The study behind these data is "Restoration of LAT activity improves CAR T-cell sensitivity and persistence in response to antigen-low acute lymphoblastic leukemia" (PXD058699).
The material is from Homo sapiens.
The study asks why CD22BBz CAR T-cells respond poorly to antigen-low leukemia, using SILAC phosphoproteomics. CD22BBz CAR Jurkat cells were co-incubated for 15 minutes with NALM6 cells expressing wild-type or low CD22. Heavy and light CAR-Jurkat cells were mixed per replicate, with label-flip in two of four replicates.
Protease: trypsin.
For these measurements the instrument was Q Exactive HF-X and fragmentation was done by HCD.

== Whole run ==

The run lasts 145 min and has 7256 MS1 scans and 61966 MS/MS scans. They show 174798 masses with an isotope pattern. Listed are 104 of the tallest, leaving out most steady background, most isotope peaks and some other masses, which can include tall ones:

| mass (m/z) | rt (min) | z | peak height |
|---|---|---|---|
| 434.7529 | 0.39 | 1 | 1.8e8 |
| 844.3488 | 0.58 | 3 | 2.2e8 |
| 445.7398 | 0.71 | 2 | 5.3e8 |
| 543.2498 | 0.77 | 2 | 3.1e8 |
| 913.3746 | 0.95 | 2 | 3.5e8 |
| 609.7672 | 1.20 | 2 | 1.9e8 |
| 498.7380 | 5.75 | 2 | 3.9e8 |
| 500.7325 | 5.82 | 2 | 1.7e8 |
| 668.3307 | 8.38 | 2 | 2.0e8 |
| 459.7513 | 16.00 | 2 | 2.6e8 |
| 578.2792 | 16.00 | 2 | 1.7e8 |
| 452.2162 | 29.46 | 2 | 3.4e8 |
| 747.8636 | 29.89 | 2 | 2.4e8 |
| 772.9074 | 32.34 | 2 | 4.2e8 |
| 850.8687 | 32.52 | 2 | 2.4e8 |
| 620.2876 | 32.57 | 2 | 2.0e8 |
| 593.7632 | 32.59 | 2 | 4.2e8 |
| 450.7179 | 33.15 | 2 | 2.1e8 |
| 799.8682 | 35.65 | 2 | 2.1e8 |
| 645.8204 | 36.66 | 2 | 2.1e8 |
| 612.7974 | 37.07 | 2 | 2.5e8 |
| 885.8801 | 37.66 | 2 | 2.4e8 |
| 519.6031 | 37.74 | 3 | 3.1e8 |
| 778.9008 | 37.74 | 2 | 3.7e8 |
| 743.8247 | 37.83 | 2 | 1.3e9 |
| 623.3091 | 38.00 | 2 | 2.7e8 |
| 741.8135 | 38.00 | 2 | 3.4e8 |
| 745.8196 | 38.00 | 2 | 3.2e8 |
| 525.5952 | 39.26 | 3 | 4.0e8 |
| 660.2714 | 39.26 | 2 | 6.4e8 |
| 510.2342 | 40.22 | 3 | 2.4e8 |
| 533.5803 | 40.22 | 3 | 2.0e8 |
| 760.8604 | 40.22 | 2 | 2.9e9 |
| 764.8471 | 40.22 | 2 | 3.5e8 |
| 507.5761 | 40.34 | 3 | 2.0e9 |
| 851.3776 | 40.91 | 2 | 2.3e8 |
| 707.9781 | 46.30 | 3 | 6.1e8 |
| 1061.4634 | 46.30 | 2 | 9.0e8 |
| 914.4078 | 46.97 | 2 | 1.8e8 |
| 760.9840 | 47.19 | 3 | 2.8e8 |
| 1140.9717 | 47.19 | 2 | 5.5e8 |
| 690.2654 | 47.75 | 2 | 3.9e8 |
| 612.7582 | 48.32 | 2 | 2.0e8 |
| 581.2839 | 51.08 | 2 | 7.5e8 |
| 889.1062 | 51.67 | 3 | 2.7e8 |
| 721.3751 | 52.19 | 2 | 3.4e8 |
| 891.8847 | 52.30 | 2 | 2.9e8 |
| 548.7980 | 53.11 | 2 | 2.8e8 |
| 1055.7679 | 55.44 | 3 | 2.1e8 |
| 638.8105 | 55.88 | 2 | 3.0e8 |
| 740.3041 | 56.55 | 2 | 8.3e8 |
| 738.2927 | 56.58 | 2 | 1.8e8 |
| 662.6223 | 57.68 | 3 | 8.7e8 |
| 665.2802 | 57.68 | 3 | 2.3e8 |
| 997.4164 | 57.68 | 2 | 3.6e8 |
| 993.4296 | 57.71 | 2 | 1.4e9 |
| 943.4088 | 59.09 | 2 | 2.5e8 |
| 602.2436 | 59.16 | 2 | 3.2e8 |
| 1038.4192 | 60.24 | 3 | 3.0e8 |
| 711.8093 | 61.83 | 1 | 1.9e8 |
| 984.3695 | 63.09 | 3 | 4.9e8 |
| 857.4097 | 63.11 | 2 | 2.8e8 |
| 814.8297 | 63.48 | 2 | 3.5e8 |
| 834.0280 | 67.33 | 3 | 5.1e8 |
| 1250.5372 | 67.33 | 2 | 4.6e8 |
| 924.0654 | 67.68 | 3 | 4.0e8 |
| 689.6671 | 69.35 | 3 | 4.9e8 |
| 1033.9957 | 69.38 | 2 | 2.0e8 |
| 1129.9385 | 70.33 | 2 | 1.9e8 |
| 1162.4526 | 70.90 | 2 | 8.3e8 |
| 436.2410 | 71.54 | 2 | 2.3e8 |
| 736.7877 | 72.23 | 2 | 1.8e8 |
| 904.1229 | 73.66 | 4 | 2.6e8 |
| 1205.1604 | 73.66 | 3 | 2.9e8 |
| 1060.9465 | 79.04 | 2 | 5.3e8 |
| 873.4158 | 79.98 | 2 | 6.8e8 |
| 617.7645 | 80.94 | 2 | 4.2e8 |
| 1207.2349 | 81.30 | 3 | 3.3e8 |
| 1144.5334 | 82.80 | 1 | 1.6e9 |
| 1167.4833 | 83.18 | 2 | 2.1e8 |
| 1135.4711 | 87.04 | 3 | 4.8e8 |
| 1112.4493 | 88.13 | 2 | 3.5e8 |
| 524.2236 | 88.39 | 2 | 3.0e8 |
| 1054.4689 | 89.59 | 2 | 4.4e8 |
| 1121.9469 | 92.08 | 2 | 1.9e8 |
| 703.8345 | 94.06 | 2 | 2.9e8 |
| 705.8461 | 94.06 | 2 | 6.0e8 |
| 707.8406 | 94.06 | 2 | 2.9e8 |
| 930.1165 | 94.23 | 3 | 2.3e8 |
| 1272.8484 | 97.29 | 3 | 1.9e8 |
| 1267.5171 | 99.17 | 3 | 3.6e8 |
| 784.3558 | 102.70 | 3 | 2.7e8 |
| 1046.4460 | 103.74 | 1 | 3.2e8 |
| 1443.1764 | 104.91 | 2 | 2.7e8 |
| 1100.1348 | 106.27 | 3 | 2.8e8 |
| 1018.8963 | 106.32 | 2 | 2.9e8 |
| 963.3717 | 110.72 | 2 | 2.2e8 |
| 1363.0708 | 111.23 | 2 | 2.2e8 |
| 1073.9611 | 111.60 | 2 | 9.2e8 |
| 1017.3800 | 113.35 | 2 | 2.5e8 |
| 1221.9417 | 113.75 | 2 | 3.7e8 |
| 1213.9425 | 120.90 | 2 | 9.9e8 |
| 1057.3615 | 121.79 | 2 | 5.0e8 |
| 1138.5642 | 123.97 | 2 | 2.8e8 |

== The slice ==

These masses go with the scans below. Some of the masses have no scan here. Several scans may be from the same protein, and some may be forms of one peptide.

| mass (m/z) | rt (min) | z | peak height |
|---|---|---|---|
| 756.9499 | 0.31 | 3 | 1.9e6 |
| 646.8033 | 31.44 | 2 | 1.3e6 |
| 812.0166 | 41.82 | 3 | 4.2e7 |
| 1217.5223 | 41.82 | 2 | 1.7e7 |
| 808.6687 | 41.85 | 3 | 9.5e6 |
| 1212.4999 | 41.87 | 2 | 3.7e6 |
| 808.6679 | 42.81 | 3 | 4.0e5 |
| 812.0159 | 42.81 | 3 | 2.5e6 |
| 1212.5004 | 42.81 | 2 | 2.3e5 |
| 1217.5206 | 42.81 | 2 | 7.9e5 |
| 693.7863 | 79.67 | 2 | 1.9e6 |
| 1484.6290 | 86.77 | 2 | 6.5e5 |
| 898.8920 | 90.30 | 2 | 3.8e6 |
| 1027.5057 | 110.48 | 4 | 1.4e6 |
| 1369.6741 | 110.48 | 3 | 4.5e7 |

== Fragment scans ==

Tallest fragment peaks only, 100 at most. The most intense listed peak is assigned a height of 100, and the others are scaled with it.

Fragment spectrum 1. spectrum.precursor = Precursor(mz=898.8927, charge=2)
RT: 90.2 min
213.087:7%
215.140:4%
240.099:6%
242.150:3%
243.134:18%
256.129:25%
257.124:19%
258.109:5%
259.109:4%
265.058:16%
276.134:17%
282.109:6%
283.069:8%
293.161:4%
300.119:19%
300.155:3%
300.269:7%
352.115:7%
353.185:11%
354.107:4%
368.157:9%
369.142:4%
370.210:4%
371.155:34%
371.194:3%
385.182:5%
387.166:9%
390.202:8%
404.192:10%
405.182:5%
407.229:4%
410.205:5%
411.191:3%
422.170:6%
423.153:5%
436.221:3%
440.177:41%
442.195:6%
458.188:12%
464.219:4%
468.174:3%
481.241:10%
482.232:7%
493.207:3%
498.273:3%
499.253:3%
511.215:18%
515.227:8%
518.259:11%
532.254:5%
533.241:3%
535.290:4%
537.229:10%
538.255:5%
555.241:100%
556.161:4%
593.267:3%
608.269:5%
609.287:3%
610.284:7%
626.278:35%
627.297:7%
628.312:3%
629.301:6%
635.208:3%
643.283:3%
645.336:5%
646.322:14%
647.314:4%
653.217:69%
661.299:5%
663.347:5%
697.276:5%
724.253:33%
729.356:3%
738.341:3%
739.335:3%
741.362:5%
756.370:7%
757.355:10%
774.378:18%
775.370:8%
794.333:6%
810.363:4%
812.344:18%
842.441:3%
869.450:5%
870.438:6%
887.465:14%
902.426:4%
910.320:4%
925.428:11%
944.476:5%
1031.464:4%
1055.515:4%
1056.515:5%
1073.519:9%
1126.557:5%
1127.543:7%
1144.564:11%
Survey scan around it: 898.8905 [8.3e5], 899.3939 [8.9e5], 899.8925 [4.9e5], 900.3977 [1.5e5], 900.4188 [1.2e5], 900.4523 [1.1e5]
First choice: LEFQQQLGEAPSDAS(ph)P - 99%
Protein: Bublin coiled-coil protein (BBLN, Q9BUW7)
Fragment assignments: 215.140: a2 | 240.099: GEA-H2O internal | 242.150: QL internal | 243.134: b2 | 256.129: y3-H3PO4 | 257.124: QQ internal | 258.109: GEA internal | 265.058: y2-H2O | 276.134: FQ internal | 282.109: PSD-H2O internal | 283.069: y2 | 300.119: PSD internal | 300.155: LGE internal | 354.107: y3 | 370.210: QQL internal | 371.155: y4-H3PO4 | 371.194: LGEA internal | 385.182: QQQ internal | 390.202: b3 | 404.192: FQQ internal | 458.188: y5-H3PO4 | 518.259: b4 | 532.254: FQQQ internal | 555.241: y6-H3PO4 | 556.161: y5 | 626.278: y7-H3PO4 | 628.312: b5-H2O | 629.301: b5-NH3 | 635.208: y6-H2O | 646.322: b5 | 653.217: y6 | 724.253: y7 | 756.370: b6-H2O | 757.355: b6-NH3 | 774.378: b6 | 812.344: y9-H3PO4 | 869.450: b7-H2O | 870.438: b7-NH3 | 887.465: b7 | 910.320: y9 | 925.428: y10-H3PO4 | 944.476: b8 | 1055.515: b9-H2O | 1056.515: b9-NH3 | 1073.519: b9 | 1126.557: b10-H2O | 1127.543: b10-NH3 | 1144.564: b10

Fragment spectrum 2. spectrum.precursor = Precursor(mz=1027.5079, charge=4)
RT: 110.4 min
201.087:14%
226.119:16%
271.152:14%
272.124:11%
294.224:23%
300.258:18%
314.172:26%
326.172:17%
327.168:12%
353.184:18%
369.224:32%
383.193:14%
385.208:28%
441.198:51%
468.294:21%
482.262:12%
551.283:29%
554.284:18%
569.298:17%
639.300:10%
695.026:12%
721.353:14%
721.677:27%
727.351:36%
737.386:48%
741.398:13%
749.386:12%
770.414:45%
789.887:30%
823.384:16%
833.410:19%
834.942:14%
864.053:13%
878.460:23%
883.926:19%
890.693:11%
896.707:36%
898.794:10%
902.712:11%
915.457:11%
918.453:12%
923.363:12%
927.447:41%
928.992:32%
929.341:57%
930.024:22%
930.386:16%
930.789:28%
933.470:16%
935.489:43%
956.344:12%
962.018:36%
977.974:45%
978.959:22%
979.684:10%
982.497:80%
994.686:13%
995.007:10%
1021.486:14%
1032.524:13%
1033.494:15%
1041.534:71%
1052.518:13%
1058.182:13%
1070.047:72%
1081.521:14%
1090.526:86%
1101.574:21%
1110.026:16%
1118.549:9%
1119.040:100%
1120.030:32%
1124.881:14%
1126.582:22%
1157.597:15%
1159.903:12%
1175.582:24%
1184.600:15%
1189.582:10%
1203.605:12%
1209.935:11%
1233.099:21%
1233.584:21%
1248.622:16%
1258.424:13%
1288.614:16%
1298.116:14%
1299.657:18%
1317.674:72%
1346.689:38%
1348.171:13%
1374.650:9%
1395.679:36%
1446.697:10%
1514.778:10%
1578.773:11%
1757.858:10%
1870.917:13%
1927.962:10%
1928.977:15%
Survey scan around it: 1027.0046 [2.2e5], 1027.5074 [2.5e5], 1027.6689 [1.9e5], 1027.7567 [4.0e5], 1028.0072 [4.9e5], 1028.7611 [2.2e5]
First choice: LAEAPSPAPTPSPTPVEDLGPQTSTSPGR(+6)LS(ph)PDFAEELR(+6) - 95%
Protein: a variant or close relative of Protein scribble homolog (SCRIB, Q14160)
Fragment assignments: 201.087: AE internal | 226.119: PQ internal | 272.124: AEA internal | 294.224: y2 | 314.172: b3 | 326.172: PVE internal | 327.168: PQT internal | 353.184: APSP internal | 383.193: PTPS internal | 385.208: b4 | 441.198: PVED internal | 482.262: b5 | 551.283: b6-H2O | 554.284: PVEDL internal | 569.298: b6 | 639.300: PTPVED internal | 727.351: y19+++ | 737.386: b8 | 770.414: y6 | 789.887: y13++ | 833.410: y14++ | 834.942: y15-H3PO4++ | 878.460: y16-H3PO4++ | 883.926: y15++ | 918.453: y16-H2O++ | 927.447: y16++ | 928.992: y17-H3PO4++ | 930.789: y25+++ | 935.489: b10 | 977.974: y17++ | 982.497: y8 | 1032.524: b11 | 1033.494: y18-NH3++ | 1041.534: y19-H3PO4++ | 1058.182: y29+++ | 1070.047: y20-H3PO4++ | 1081.521: y19-H2O++ | 1090.526: y19++ | 1101.574: b12-H2O | 1110.026: y20-H2O++ | 1119.040: y20++ | 1126.582: y21-H3PO4++ | 1175.582: y21++ | 1233.099: y22++ | 1248.622: y23-H3PO4++ | 1288.614: y23-H2O++ | 1299.657: b14-H2O | 1317.674: b14 | 1346.689: y25-H3PO4++ | 1395.679: y25++ | 1578.773: y13 | 1757.858: b18 | 1927.962: b20 | 1928.977: b20 isotope

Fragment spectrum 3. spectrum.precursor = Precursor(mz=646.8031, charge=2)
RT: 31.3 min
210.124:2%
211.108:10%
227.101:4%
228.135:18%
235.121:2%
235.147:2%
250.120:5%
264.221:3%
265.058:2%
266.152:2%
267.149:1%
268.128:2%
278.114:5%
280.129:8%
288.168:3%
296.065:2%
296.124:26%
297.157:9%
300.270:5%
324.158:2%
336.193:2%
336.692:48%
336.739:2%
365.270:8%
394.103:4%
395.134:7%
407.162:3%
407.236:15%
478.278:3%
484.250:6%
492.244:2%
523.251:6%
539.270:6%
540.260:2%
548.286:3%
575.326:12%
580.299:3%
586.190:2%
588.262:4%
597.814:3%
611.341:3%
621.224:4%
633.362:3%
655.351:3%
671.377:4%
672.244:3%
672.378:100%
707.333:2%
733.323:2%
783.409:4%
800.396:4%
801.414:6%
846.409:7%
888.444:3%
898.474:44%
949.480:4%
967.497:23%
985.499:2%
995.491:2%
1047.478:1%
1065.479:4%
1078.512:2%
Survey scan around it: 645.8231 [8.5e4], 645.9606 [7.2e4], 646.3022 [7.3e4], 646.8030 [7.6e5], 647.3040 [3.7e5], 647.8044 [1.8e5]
First choice: VQS(ph)PEPPAPER(+6) - 99%
Protein: Protein scribble homolog (SCRIB, Q14160)
Fragment assignments: 210.124: b2-H2O | 211.108: b2-NH3 | 227.101: PE internal | 228.135: b2 | 265.058: S(ph)P internal | 266.152: PPA internal | 288.168: y5++ | 296.065: QS(ph) internal | 297.157: b3-H3PO4 | 324.158: PEP internal | 336.692: y6++ | 394.103: S(ph)PE internal | 395.134: b3 | 407.236: y3 | 478.278: y4 | 484.250: y9-H3PO4++ | 492.244: PEPPA internal | 523.251: b5-H3PO4 | 548.286: y10-H3PO4++ | 575.326: y5 | 588.262: y10-H2O++ | 597.814: p-H3PO4++ | 621.224: b5 | 655.351: y6-NH3 | 672.378: y6 | 783.409: y7-H2O | 801.414: y7 | 898.474: y8 | 967.497: y9-H3PO4 | 1047.478: y9-H2O | 1065.479: y9

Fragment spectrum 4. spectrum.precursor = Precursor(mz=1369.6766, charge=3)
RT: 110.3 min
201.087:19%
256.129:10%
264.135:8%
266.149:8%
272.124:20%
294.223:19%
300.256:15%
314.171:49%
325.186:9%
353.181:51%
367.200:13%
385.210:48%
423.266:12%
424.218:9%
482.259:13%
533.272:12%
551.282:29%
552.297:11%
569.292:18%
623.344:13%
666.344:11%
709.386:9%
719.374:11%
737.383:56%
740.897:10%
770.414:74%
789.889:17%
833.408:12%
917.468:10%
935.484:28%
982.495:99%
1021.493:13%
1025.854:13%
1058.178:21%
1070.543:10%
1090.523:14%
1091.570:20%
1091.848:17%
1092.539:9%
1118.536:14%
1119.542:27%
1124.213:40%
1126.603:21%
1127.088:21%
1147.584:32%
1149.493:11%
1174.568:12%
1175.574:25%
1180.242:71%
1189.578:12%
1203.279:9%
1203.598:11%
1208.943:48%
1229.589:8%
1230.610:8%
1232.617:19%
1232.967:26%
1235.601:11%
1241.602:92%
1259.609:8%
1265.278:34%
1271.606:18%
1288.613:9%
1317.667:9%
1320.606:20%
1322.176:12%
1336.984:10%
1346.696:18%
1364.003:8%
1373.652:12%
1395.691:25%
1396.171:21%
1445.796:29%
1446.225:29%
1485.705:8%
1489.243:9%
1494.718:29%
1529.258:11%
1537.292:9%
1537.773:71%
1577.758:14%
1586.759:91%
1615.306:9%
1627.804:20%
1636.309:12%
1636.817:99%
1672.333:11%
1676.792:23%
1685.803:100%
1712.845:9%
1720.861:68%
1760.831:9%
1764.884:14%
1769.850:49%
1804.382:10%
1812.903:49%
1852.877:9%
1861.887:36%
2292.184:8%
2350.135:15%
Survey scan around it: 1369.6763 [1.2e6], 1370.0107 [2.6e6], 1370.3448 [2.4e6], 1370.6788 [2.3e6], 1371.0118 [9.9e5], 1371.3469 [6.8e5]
Same neutral mass as scan 2, at another charge and at about the same time. Recurring here: that scan's b14, y2, y6, y8, y13++, y14++, y19++ and y21++.
First choice: LAEAPSPAPTPSPTPVEDLGPQTSTSPGR(+6)LS(ph)PDFAEELR(+6) - 99%
Protein: a variant or close relative of Protein scribble homolog (SCRIB, Q14160)
Fragment assignments: 201.087: AE internal | 256.129: APS internal | 266.149: PAP internal | 272.124: AEA internal | 294.223: y2 | 314.171: b3 | 353.181: APSP internal | 367.200: b4-H2O | 385.210: b4 | 423.266: y3 | 482.259: b5 | 551.282: b6-H2O | 569.292: b6 | 623.344: y5 | 666.344: b7 | 709.386: a8 | 719.374: b8-H2O | 737.383: b8 | 740.897: y13-H3PO4++ | 770.414: y6 | 789.889: y13++ | 833.408: y14++ | 917.468: b10-H2O | 935.484: b10 | 982.495: y8 | 1090.523: y19++ | 1126.603: y21-H3PO4++ | 1149.493: y9 | 1175.574: y21++ | 1265.278: y36+++ | 1288.613: y23-H2O++ | 1317.667: b14 | 1346.696: y25-H3PO4++ | 1364.003: p-NH3+++ | 1485.705: y27-H2O++ | 1489.243: y28-H3PO4++ | 1494.718: y27++ | 1537.773: y29-H3PO4++ | 1577.758: y29-H2O++ | 1586.759: y29++ | 1636.817: y31-H3PO4++ | 1672.333: y32-H3PO4++ | 1676.792: y31-H2O++ | 1685.803: y31++ | 1720.861: y33-H3PO4++ | 1760.831: y33-H2O++ | 1769.850: y33++ | 1804.382: y34-H2O++ | 1812.903: y35-H3PO4++ | 1852.877: y35-H2O++ | 1861.887: y35++ | 2350.135: y21

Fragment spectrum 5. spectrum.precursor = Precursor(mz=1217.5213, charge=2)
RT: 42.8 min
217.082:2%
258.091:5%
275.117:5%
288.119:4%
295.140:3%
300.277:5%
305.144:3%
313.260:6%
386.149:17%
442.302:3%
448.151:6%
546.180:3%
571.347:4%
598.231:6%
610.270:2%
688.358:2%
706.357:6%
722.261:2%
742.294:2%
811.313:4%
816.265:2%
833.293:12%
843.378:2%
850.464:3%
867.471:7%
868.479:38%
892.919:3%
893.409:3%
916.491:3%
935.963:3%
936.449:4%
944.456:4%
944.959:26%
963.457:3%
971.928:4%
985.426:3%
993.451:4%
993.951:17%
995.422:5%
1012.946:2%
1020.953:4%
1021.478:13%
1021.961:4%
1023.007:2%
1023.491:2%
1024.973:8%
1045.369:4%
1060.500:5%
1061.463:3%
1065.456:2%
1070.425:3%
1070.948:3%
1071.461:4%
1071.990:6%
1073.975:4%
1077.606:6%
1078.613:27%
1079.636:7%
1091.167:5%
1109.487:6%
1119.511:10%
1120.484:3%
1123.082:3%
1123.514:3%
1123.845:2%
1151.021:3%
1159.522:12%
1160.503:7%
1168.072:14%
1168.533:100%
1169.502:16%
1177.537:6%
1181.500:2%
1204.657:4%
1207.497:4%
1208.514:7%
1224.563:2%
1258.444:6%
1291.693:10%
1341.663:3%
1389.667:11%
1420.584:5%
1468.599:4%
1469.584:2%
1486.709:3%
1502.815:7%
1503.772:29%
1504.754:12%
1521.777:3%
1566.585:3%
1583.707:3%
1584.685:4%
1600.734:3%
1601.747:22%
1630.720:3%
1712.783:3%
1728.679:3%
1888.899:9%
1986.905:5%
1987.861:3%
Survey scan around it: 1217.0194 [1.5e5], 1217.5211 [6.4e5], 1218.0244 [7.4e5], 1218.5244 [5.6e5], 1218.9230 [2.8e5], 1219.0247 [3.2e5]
First choice: SEAC(cam)PC(cam)QPDSGS(ph)PLPAEEEK(+4)R(+6) - 95%
Protein: Protein scribble homolog (SCRIB, Q14160)
Fragment assignments: 217.082: b2 | 258.091: C(cam)P internal | 288.119: b3 | 313.260: y2 | 386.149: PC(cam)Q internal | 442.302: y3 | 448.151: b4 | 546.180: C(cam)PC(cam)Q internal | 571.347: y4 | 598.231: PC(cam)QPD internal | 816.265: b7-NH3 | 833.293: b7 | 850.464: y7-H2O | 868.479: y7 | 944.959: y17-H3PO4++ | 985.426: y17-NH3++ | 993.951: y17++ | 1024.973: y18-H3PO4++ | 1045.369: b9 | 1060.500: y19-H3PO4++ | 1065.456: y18-NH3++ | 1073.975: y18++ | 1078.613: y9 | 1109.487: y19++ | 1168.533: p-H3PO4++ | 1204.657: y11-H3PO4 | 1208.514: p-H2O++ | 1258.444: b12-H3PO4 | 1291.693: y12-H3PO4 | 1389.667: y12 | 1468.599: b14-H3PO4 | 1503.772: y14-H3PO4 | 1601.747: y14 | 1712.783: y15-NH3 | 1888.899: y17-H3PO4 | 1986.905: y17

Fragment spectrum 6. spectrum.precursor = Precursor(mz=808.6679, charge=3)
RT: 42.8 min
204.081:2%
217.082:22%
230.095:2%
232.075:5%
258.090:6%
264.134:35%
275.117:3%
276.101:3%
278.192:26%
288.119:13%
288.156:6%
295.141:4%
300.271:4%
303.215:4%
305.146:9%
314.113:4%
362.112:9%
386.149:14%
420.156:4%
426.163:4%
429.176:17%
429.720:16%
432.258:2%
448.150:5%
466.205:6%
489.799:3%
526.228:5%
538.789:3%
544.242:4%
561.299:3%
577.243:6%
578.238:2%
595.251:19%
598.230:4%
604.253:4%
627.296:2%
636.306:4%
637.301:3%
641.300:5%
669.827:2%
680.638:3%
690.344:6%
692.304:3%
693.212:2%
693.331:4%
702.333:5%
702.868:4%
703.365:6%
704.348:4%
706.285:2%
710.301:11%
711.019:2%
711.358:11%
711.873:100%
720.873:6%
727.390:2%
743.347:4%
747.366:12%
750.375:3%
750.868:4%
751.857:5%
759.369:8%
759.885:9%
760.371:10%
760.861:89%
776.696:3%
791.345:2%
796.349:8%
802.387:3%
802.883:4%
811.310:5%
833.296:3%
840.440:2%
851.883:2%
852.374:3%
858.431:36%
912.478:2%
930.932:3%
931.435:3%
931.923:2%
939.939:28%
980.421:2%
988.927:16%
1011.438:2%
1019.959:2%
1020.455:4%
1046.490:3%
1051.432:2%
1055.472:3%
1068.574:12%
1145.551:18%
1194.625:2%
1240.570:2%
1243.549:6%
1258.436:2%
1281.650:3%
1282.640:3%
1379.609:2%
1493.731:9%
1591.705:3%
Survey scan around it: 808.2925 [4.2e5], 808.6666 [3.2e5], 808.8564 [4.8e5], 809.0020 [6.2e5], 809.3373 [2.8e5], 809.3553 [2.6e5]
Relative to scan 5, the neutral mass is about 10.05 Da lighter. Shared peaks include scan 5's b2, b3, b4 and b7. Moved by the same mass: that scan's y2 to 303.215, y3 to 432.258, y4 to 561.299, y7 to 858.431, y9 to 1068.574.
First choice: SEAC(cam)PC(cam)QPDSGS(ph)PLPAEEEKR - 90% or SEAC(cam)PC(cam)QPDS(ph)GSPLPAEEEKR - 5%
The fragments leave the site open.
Protein: Protein scribble homolog (SCRIB, Q14160)
Fragment assignments under the best match: 217.082: b2 | 288.119: b3 | 303.215: y2 | 386.149: PC(cam)Q internal | 420.156: a4 | 429.720: y7++ | 432.258: y3 | 448.150: b4 | 561.299: y4 | 598.230: PC(cam)QPD internal | 690.344: y5 | 747.366: y14-H3PO4++ | 796.349: y14++ | 833.296: b7 | 858.431: y7 | 939.939: y17-H3PO4++ | 980.421: y17-NH3++ | 988.927: y17++ | 1019.959: y18-H3PO4++ | 1020.455: y18-H3PO4++ isotope | 1055.472: y19-H3PO4++ | 1068.574: y9 | 1281.650: y12-H3PO4 | 1379.609: y12 | 1493.731: y14-H3PO4 | 1591.705: y14

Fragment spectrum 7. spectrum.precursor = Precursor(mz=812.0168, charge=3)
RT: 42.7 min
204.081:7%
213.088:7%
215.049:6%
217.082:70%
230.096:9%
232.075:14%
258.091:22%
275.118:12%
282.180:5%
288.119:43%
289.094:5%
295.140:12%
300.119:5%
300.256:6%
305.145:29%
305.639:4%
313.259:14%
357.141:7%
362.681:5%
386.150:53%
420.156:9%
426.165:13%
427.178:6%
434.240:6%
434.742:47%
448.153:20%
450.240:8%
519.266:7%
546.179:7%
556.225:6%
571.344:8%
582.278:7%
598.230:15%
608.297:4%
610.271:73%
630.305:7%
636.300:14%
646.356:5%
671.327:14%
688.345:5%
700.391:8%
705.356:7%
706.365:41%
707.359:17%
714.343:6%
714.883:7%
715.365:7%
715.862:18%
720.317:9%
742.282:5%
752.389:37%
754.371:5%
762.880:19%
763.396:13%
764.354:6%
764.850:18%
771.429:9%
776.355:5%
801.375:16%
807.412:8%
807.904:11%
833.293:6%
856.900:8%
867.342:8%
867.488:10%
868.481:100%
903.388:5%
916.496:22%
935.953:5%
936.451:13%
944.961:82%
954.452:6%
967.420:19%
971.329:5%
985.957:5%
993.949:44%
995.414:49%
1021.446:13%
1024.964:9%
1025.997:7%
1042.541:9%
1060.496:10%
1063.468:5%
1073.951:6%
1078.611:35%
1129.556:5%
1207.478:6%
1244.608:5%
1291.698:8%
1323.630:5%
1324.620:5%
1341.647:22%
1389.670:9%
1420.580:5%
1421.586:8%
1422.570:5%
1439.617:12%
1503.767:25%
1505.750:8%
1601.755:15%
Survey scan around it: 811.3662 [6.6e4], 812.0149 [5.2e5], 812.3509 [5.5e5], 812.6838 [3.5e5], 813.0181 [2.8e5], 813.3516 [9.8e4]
The same neutral mass as scan 5, at another charge and at about the same time. Recurring here: that scan's y2, y4, y7, y9, y12, y14, y17++ and y18++.
First choice: SEAC(cam)PC(cam)QPDSGS(ph)PLPAEEEK(+4)R(+6) - 90% or SEAC(cam)PC(cam)QPDS(ph)GSPLPAEEEK(+4)R(+6) - 10%
The fragments leave the site open.
Protein: Protein scribble homolog (SCRIB, Q14160)
Fragment assignments under the best match: 204.081: AC(cam)-CO internal | 213.088: PD internal | 217.082: b2 | 230.096: C(cam)P-CO internal | 232.075: AC(cam) internal | 258.091: C(cam)P internal | 282.180: LPA internal | 288.119: b3 | 300.119: PDS internal | 313.259: y2 | 357.141: PDSG internal | 386.150: PC(cam)Q internal | 420.156: a4 | 434.742: y7++ | 448.153: b4 | 546.179: C(cam)PC(cam)Q internal | 556.225: PAEEE internal | 571.344: y4 | 598.230: PC(cam)QPD internal | 646.356: y12-H3PO4++ | 688.345: PAEEEK(+4) internal | 700.391: y5 | 752.389: y14-H3PO4++ | 771.429: y6 | 801.375: y14++ | 833.293: b7 | 856.900: y15-NH3++ | 868.481: y7 | 944.961: y17-H3PO4++ | 993.949: y17++ | 1024.964: y18-H3PO4++ | 1060.496: y19-H3PO4++ | 1073.951: y18++ | 1078.611: y9 | 1291.698: y12-H3PO4 | 1389.670: y12 | 1503.767: y14-H3PO4 | 1601.755: y14

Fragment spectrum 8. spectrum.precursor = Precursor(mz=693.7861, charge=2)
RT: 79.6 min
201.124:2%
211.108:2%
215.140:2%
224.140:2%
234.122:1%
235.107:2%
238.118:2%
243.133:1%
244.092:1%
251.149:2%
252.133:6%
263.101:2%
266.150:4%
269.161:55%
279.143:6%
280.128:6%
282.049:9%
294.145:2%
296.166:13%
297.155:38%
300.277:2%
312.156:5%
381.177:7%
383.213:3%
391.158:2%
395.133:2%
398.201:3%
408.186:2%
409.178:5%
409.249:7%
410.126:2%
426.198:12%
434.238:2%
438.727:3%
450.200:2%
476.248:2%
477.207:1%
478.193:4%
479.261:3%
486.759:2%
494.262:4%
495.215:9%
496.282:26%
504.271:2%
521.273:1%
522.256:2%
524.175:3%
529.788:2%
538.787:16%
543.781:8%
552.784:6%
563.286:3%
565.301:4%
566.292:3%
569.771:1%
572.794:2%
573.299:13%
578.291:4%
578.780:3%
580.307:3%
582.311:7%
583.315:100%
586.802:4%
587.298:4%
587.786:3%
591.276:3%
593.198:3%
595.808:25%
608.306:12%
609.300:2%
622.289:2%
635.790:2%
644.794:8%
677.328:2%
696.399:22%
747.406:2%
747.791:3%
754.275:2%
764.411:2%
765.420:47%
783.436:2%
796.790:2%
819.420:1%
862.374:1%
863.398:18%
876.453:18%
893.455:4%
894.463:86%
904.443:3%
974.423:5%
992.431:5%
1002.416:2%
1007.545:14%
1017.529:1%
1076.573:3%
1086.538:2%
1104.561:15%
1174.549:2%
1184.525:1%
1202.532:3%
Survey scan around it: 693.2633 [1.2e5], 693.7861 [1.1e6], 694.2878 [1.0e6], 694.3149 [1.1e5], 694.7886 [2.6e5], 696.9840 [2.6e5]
First choice: NS(ph)LES(ph)ISSIDR(+6) - 99%
Protein: Protein scribble homolog (SCRIB, Q14160)
Fragment assignments: 201.124: IS internal | 215.140: LE-CO internal | 243.133: LE internal | 279.143: y2-NH3 | 282.049: b2 | 296.166: y2 | 297.155: b3-H3PO4 | 383.213: y7-H3PO4++ | 395.133: b3 | 409.249: y3 | 426.198: b4-H3PO4 | 479.261: y4-NH3 | 496.282: y4 | 524.175: b4 | 565.301: y5-H2O | 566.292: y5-NH3 | 583.315: y5 | 593.198: b5-H3PO4 | 644.794: p-H3PO4++ | 696.399: y6 | 765.420: y7-H3PO4 | 863.398: y7 | 894.463: y8-H3PO4 | 974.423: y8-H2O | 992.431: y8 | 1007.545: y9-H3PO4 | 1174.549: y10-H3PO4

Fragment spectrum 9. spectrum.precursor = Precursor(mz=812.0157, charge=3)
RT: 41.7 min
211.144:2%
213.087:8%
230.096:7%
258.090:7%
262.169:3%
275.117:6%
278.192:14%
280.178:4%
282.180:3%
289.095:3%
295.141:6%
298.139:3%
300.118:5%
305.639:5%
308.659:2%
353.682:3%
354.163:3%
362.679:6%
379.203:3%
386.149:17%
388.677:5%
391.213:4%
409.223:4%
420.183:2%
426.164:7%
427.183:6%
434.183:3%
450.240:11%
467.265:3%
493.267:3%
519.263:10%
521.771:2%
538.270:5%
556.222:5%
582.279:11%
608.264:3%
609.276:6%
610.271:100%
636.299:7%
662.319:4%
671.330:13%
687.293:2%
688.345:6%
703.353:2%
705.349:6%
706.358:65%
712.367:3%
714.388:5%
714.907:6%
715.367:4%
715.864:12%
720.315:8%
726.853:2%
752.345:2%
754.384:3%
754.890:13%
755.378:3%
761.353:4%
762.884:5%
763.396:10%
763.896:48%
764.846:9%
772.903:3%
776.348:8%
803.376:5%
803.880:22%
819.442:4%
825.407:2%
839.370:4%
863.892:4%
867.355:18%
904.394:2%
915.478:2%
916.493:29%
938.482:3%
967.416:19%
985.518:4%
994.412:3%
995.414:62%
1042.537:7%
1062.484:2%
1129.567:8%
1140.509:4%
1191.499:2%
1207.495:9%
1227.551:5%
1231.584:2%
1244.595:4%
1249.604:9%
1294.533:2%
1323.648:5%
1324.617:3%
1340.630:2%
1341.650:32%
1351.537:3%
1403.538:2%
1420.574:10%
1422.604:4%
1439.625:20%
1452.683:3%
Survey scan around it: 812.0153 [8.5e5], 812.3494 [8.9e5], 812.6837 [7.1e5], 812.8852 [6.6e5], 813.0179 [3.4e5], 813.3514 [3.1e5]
First choice: R(+6)SEAC(cam)PC(cam)QPDSGS(ph)PLPAEEEK(+4) - 99%
Protein: Protein scribble homolog (SCRIB, Q14160)
Fragment assignments: 211.144: PL internal | 213.087: PD internal | 230.096: C(cam)P-CO internal | 258.090: C(cam)P internal | 262.169: y2-H2O | 280.178: y2 | 282.180: LPA internal | 289.095: C(cam)Q internal | 298.139: PAE internal | 300.118: PDS internal | 305.639: b5++ | 353.682: y6++ | 354.163: b6++ | 379.203: b3 | 386.149: PC(cam)Q internal | 391.213: y3-H2O | 409.223: y3 | 427.183: PAEE internal | 434.183: b7++ | 450.240: b4 | 493.267: y9-H3PO4++ | 521.771: y10-H3PO4++ | 538.270: y4 | 556.222: PAEEE internal | 582.279: a5 | 610.271: b5 | 671.330: y13-H3PO4++ | 688.345: y6-H2O | 706.358: y6 | 720.315: y13++ | 819.442: y7 | 863.892: y16-H3PO4++ | 867.355: b7 | 916.493: y8 | 967.416: a8 | 985.518: y9-H3PO4 | 995.414: b8 | 1042.537: y10-H3PO4 | 1129.567: y11-H3PO4 | 1140.509: y10 | 1207.495: b10 | 1227.551: y11 | 1244.595: y12-H3PO4 | 1294.533: b11 | 1341.650: y13-H3PO4 | 1351.537: b12 | 1420.574: b13-H3PO4 | 1422.604: y13-NH3 | 1439.625: y13

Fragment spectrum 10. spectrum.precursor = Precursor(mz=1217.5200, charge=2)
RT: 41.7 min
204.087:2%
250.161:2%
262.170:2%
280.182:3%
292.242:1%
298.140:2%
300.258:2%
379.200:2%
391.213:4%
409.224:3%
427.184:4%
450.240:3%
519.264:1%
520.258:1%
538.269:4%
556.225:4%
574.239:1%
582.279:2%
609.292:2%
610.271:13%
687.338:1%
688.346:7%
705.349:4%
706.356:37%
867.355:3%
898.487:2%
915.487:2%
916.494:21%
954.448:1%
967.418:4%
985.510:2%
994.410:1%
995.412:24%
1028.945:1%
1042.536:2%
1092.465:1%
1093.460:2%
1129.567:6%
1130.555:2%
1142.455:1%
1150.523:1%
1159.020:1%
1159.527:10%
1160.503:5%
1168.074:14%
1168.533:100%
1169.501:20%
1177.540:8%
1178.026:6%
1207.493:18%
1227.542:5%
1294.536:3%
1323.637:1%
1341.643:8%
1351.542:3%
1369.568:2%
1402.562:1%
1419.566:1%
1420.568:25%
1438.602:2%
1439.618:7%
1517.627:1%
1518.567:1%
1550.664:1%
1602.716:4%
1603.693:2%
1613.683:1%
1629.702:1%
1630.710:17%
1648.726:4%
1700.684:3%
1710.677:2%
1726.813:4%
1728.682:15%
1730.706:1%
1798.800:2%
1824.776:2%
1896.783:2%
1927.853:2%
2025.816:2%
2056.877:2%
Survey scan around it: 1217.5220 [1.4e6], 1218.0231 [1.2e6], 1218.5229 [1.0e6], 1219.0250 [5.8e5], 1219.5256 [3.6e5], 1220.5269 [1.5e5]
The same neutral mass as scan 9, in a different charge state and at about the same time. Recurring here: scan 9's b12, y2, y3, y4, y6, y8, y11 and y13.
First choice: R(+6)SEAC(cam)PC(cam)QPDSGS(ph)PLPAEEEK(+4) - 99%
Protein: Protein scribble homolog (SCRIB, Q14160)
Fragment assignments: 250.161: b2 | 262.170: y2-H2O | 280.182: y2 | 298.140: PAE internal | 379.200: b3 | 391.213: y3-H2O | 409.224: y3 | 427.184: PAEE internal | 450.240: b4 | 520.258: y4-H2O | 538.269: y4 | 556.225: PAEEE internal | 582.279: a5 | 610.271: b5 | 688.346: y6-H2O | 706.356: y6 | 867.355: b7 | 898.487: y8-H2O | 916.494: y8 | 967.418: a8 | 985.510: y9-H3PO4 | 995.412: b8 | 1028.945: b19-H3PO4++ | 1042.536: y10-H3PO4 | 1092.465: b9 | 1093.460: b20-H3PO4++ | 1129.567: y11-H3PO4 | 1142.455: b20++ | 1168.533: p-H3PO4++ | 1207.493: b10 | 1227.542: y11 | 1294.536: b11 | 1341.643: y13-H3PO4 | 1351.542: b12 | 1420.568: b13-H3PO4 | 1439.618: y13 | 1517.627: b14-H3PO4 | 1550.664: y14-NH3 | 1630.710: b15-H3PO4 | 1700.684: a15 | 1710.677: b15-H2O | 1728.682: b15 | 1798.800: b17-H3PO4 | 1824.776: y16 | 1896.783: b17 | 1927.853: b18-H3PO4 | 2025.816: b18 | 2056.877: b19-H3PO4

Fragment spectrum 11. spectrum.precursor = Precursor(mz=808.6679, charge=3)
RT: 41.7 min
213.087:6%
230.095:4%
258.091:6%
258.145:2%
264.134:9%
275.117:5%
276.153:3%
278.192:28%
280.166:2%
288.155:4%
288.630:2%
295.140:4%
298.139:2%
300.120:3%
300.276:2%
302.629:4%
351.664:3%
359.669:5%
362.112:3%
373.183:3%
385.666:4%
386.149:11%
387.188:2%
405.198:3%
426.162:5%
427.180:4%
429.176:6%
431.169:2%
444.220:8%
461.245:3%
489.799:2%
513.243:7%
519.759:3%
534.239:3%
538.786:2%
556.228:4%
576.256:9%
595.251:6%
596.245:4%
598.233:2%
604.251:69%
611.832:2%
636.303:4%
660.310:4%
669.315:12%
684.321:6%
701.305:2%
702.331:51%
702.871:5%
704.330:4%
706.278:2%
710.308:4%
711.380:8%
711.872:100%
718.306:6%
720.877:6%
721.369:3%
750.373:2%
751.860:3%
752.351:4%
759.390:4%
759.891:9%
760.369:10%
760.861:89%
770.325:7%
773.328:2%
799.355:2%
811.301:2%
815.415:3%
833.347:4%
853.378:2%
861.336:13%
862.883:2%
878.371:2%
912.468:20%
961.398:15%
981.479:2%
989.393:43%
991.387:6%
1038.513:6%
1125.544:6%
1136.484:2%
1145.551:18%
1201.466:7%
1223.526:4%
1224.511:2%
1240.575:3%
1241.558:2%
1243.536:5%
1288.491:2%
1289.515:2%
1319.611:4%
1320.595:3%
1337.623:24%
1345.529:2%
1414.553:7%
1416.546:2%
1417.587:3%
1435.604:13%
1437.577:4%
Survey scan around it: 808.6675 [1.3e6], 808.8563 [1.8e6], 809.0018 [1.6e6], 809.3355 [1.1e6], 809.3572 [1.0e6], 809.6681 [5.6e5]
First choice: RSEAC(cam)PC(cam)QPDSGS(ph)PLPAEEEK - 99%
Protein: Protein scribble homolog (SCRIB, Q14160)
Fragment assignments: 213.087: PD internal | 230.095: C(cam)P-CO internal | 258.091: C(cam)P internal | 258.145: y2-H2O | 276.153: y2 | 298.139: PAE internal | 300.120: PDS internal | 302.629: b5++ | 351.664: y6++ | 373.183: b3 | 386.149: PC(cam)Q internal | 387.188: y3-H2O | 405.198: y3 | 427.180: PAEE internal | 431.169: b7++ | 444.220: b4 | 519.759: y10-H3PO4++ | 534.239: y4 | 556.228: PAEEE internal | 576.256: a5 | 598.233: PC(cam)QPD internal | 604.251: b5 | 669.315: y13-H3PO4++ | 684.321: y6-H2O | 701.305: b6 | 702.331: y6 | 718.306: y13++ | 773.328: y14-H2O++ | 815.415: y7 | 861.336: b7 | 912.468: y8 | 961.398: a8 | 981.479: y9-H3PO4 | 989.393: b8 | 1038.513: y10-H3PO4 | 1125.544: y11-H3PO4 | 1136.484: y10 | 1201.466: b10 | 1223.526: y11 | 1240.575: y12-H3PO4 | 1288.491: b11 | 1337.623: y13-H3PO4 | 1345.529: b12 | 1414.553: b13-H3PO4 | 1417.587: y13-H2O | 1435.604: y13

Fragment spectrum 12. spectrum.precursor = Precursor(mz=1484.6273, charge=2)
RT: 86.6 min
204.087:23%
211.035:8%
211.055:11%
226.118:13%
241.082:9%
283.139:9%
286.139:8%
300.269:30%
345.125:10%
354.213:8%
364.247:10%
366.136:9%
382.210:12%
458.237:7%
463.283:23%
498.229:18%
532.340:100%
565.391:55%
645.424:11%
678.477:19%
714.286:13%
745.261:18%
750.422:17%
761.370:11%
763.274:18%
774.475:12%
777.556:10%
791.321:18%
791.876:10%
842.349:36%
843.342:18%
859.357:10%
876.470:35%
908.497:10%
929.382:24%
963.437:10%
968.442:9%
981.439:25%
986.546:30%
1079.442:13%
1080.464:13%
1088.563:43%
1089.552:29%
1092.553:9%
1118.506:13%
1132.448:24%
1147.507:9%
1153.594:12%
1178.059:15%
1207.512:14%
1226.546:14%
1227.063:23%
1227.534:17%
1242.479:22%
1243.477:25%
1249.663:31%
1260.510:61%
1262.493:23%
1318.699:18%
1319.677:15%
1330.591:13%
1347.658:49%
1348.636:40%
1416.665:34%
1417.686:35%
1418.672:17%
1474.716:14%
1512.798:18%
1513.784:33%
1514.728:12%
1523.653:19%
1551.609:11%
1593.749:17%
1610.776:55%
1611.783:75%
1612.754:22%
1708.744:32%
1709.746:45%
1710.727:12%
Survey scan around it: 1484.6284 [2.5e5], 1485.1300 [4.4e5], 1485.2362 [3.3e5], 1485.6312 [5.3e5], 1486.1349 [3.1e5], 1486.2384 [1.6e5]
First choice: MAESPC(cam)SPSGQQPPS(ph)PPS(ph)PDELPANVK(+4) - 90%
Protein: Protein scribble homolog (SCRIB, Q14160)
Fragment assignments: 283.139: PAN internal | 345.125: SPC(cam) internal | 364.247: y3 | 382.210: PANV internal | 498.229: PSGQQ internal | 532.340: y5 | 645.424: y6 | 745.261: b7-H2O | 763.274: b7 | 774.475: y7 | 986.546: y9 | 1132.448: b11 | 1226.546: y23-H3PO4++ | 1242.479: b12-H2O | 1243.477: b12-NH3 | 1249.663: y12-H3PO4 | 1260.510: b12 | 1347.658: y12 | 1416.665: y13-H3PO4 | 1523.653: b15-H3PO4 | 1610.776: y15-H3PO4 | 1611.783: y15-H3PO4 isotope | 1708.744: y15 | 1709.746: y15 isotope

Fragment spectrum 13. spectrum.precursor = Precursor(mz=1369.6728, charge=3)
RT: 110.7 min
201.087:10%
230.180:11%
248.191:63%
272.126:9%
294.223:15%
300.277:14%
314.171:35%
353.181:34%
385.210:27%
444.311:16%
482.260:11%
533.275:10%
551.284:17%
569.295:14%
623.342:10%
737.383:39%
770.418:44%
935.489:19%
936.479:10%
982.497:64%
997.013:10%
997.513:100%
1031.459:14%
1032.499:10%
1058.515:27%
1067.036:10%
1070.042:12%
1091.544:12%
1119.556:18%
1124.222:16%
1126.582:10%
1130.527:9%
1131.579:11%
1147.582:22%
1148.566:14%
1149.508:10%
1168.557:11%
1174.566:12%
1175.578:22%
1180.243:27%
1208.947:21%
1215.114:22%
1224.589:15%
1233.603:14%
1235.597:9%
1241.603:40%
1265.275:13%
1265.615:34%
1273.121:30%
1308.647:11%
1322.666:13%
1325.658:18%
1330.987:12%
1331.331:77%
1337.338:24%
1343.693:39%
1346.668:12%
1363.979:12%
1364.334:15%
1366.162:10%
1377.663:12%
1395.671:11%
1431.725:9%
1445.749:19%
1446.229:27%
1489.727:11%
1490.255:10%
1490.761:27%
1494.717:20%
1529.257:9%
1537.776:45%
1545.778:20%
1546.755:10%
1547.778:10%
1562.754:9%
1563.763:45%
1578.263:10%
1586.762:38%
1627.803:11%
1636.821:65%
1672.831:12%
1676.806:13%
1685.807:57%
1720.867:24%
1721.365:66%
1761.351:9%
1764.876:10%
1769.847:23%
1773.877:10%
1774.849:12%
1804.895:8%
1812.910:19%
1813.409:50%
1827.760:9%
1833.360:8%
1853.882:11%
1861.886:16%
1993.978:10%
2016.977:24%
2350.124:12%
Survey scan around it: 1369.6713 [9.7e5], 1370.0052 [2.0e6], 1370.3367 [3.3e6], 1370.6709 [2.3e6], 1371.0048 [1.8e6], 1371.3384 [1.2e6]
The same neutral mass as scan 2, at another charge and at about the same time. Recurring here: that scan's b6, b8, b10, y2, y6, y8, y21++ and y25++.
First choice: LAEAPSPAPTPSPTPVEDLGPQTSTSPGR(+6)LS(ph)PDFAEELR(+6) - 60% or LAEAPSPAPTPSPTPVEDLGPQTSTS(ph)PGR(+6)LSPDFAEELR(+6) - 20%
The fragments leave the site open.
Protein: a variant or close relative of Protein scribble homolog (SCRIB, Q14160), if the peptide is right
Fragment assignments under the best match: 201.087: AE internal | 272.126: AEA internal | 294.223: y2 | 314.171: b3 | 353.181: APSP internal | 385.210: b4 | 482.260: b5 | 551.284: b6-H2O | 569.295: b6 | 623.342: y5 | 737.383: b8 | 770.418: y6 | 935.489: b10 | 982.497: y8 | 1070.042: y20-H3PO4++ | 1119.556: b12 | 1126.582: y21-H3PO4++ | 1149.508: y9 | 1175.578: y21++ | 1224.589: y22-NH3++ | 1265.275: y36+++ | 1265.615: y36+++ isotope | 1346.668: y25-H3PO4++ | 1363.979: p-NH3+++ | 1395.671: y25++ | 1445.749: y27-H3PO4++ | 1494.717: y27++ | 1529.257: y28-H2O++ | 1537.776: y29-H3PO4++ | 1578.263: y29-NH3++ | 1586.762: y29++ | 1636.821: y31-H3PO4++ | 1676.806: y31-H2O++ | 1685.807: y31++ | 1720.867: y33-H3PO4++ | 1721.365: y32++ | 1761.351: y33-NH3++ | 1769.847: y33++ | 1804.895: y34-NH3++ | 1812.910: y35-H3PO4++ | 1813.409: y34++ | 1853.882: y16 | 1861.886: y35++ | 2350.124: y21

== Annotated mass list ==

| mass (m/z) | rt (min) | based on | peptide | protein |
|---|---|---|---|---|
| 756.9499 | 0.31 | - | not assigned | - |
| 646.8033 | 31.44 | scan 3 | VQS(ph)PEPPAPER(+6) | SCRIB |
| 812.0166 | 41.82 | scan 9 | R(+6)SEAC(cam)PC(cam)QPDSGS(ph)PLPAEEEK(+4) | SCRIB |
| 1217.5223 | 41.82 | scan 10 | R(+6)SEAC(cam)PC(cam)QPDSGS(ph)PLPAEEEK(+4) | SCRIB |
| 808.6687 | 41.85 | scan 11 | RSEAC(cam)PC(cam)QPDSGS(ph)PLPAEEEK | SCRIB |
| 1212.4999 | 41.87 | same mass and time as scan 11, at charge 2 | RSEAC(cam)PC(cam)QPDSGS(ph)PLPAEEEK | SCRIB |
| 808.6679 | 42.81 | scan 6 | SEAC(cam)PC(cam)QPDSGS(ph)PLPAEEEKR (site uncertain) | SCRIB |
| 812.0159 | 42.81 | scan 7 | SEAC(cam)PC(cam)QPDSGS(ph)PLPAEEEK(+4)R(+6) (site uncertain) | SCRIB |
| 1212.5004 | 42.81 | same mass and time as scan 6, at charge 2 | SEAC(cam)PC(cam)QPDSGS(ph)PLPAEEEKR (site uncertain) | SCRIB |
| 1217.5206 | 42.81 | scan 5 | SEAC(cam)PC(cam)QPDSGS(ph)PLPAEEEK(+4)R(+6) | SCRIB |
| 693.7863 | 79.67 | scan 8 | NS(ph)LES(ph)ISSIDR(+6) | SCRIB |
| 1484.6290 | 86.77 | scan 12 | MAESPC(cam)SPSGQQPPS(ph)PPS(ph)PDELPANVK(+4) | SCRIB |
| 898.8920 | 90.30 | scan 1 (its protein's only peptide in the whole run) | LEFQQQLGEAPSDAS(ph)P | BBLN (rests on one peptide) |
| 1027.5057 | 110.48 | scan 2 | LAEAPSPAPTPSPTPVEDLGPQTSTSPGR(+6)LS(ph)PDFAEELR(+6) | a variant or close relative of SCRIB |
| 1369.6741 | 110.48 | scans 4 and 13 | LAEAPSPAPTPSPTPVEDLGPQTSTSPGR(+6)LS(ph)PDFAEELR(+6) | a variant or close relative of SCRIB |

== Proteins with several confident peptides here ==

- Scans 2, 3, 4, 5, 6, 7, 8, 9, 10, 11 and 12: 6 peptides of Protein scribble homolog (SCRIB, Q14160) or of its close relatives. Scan 13 may belong here too.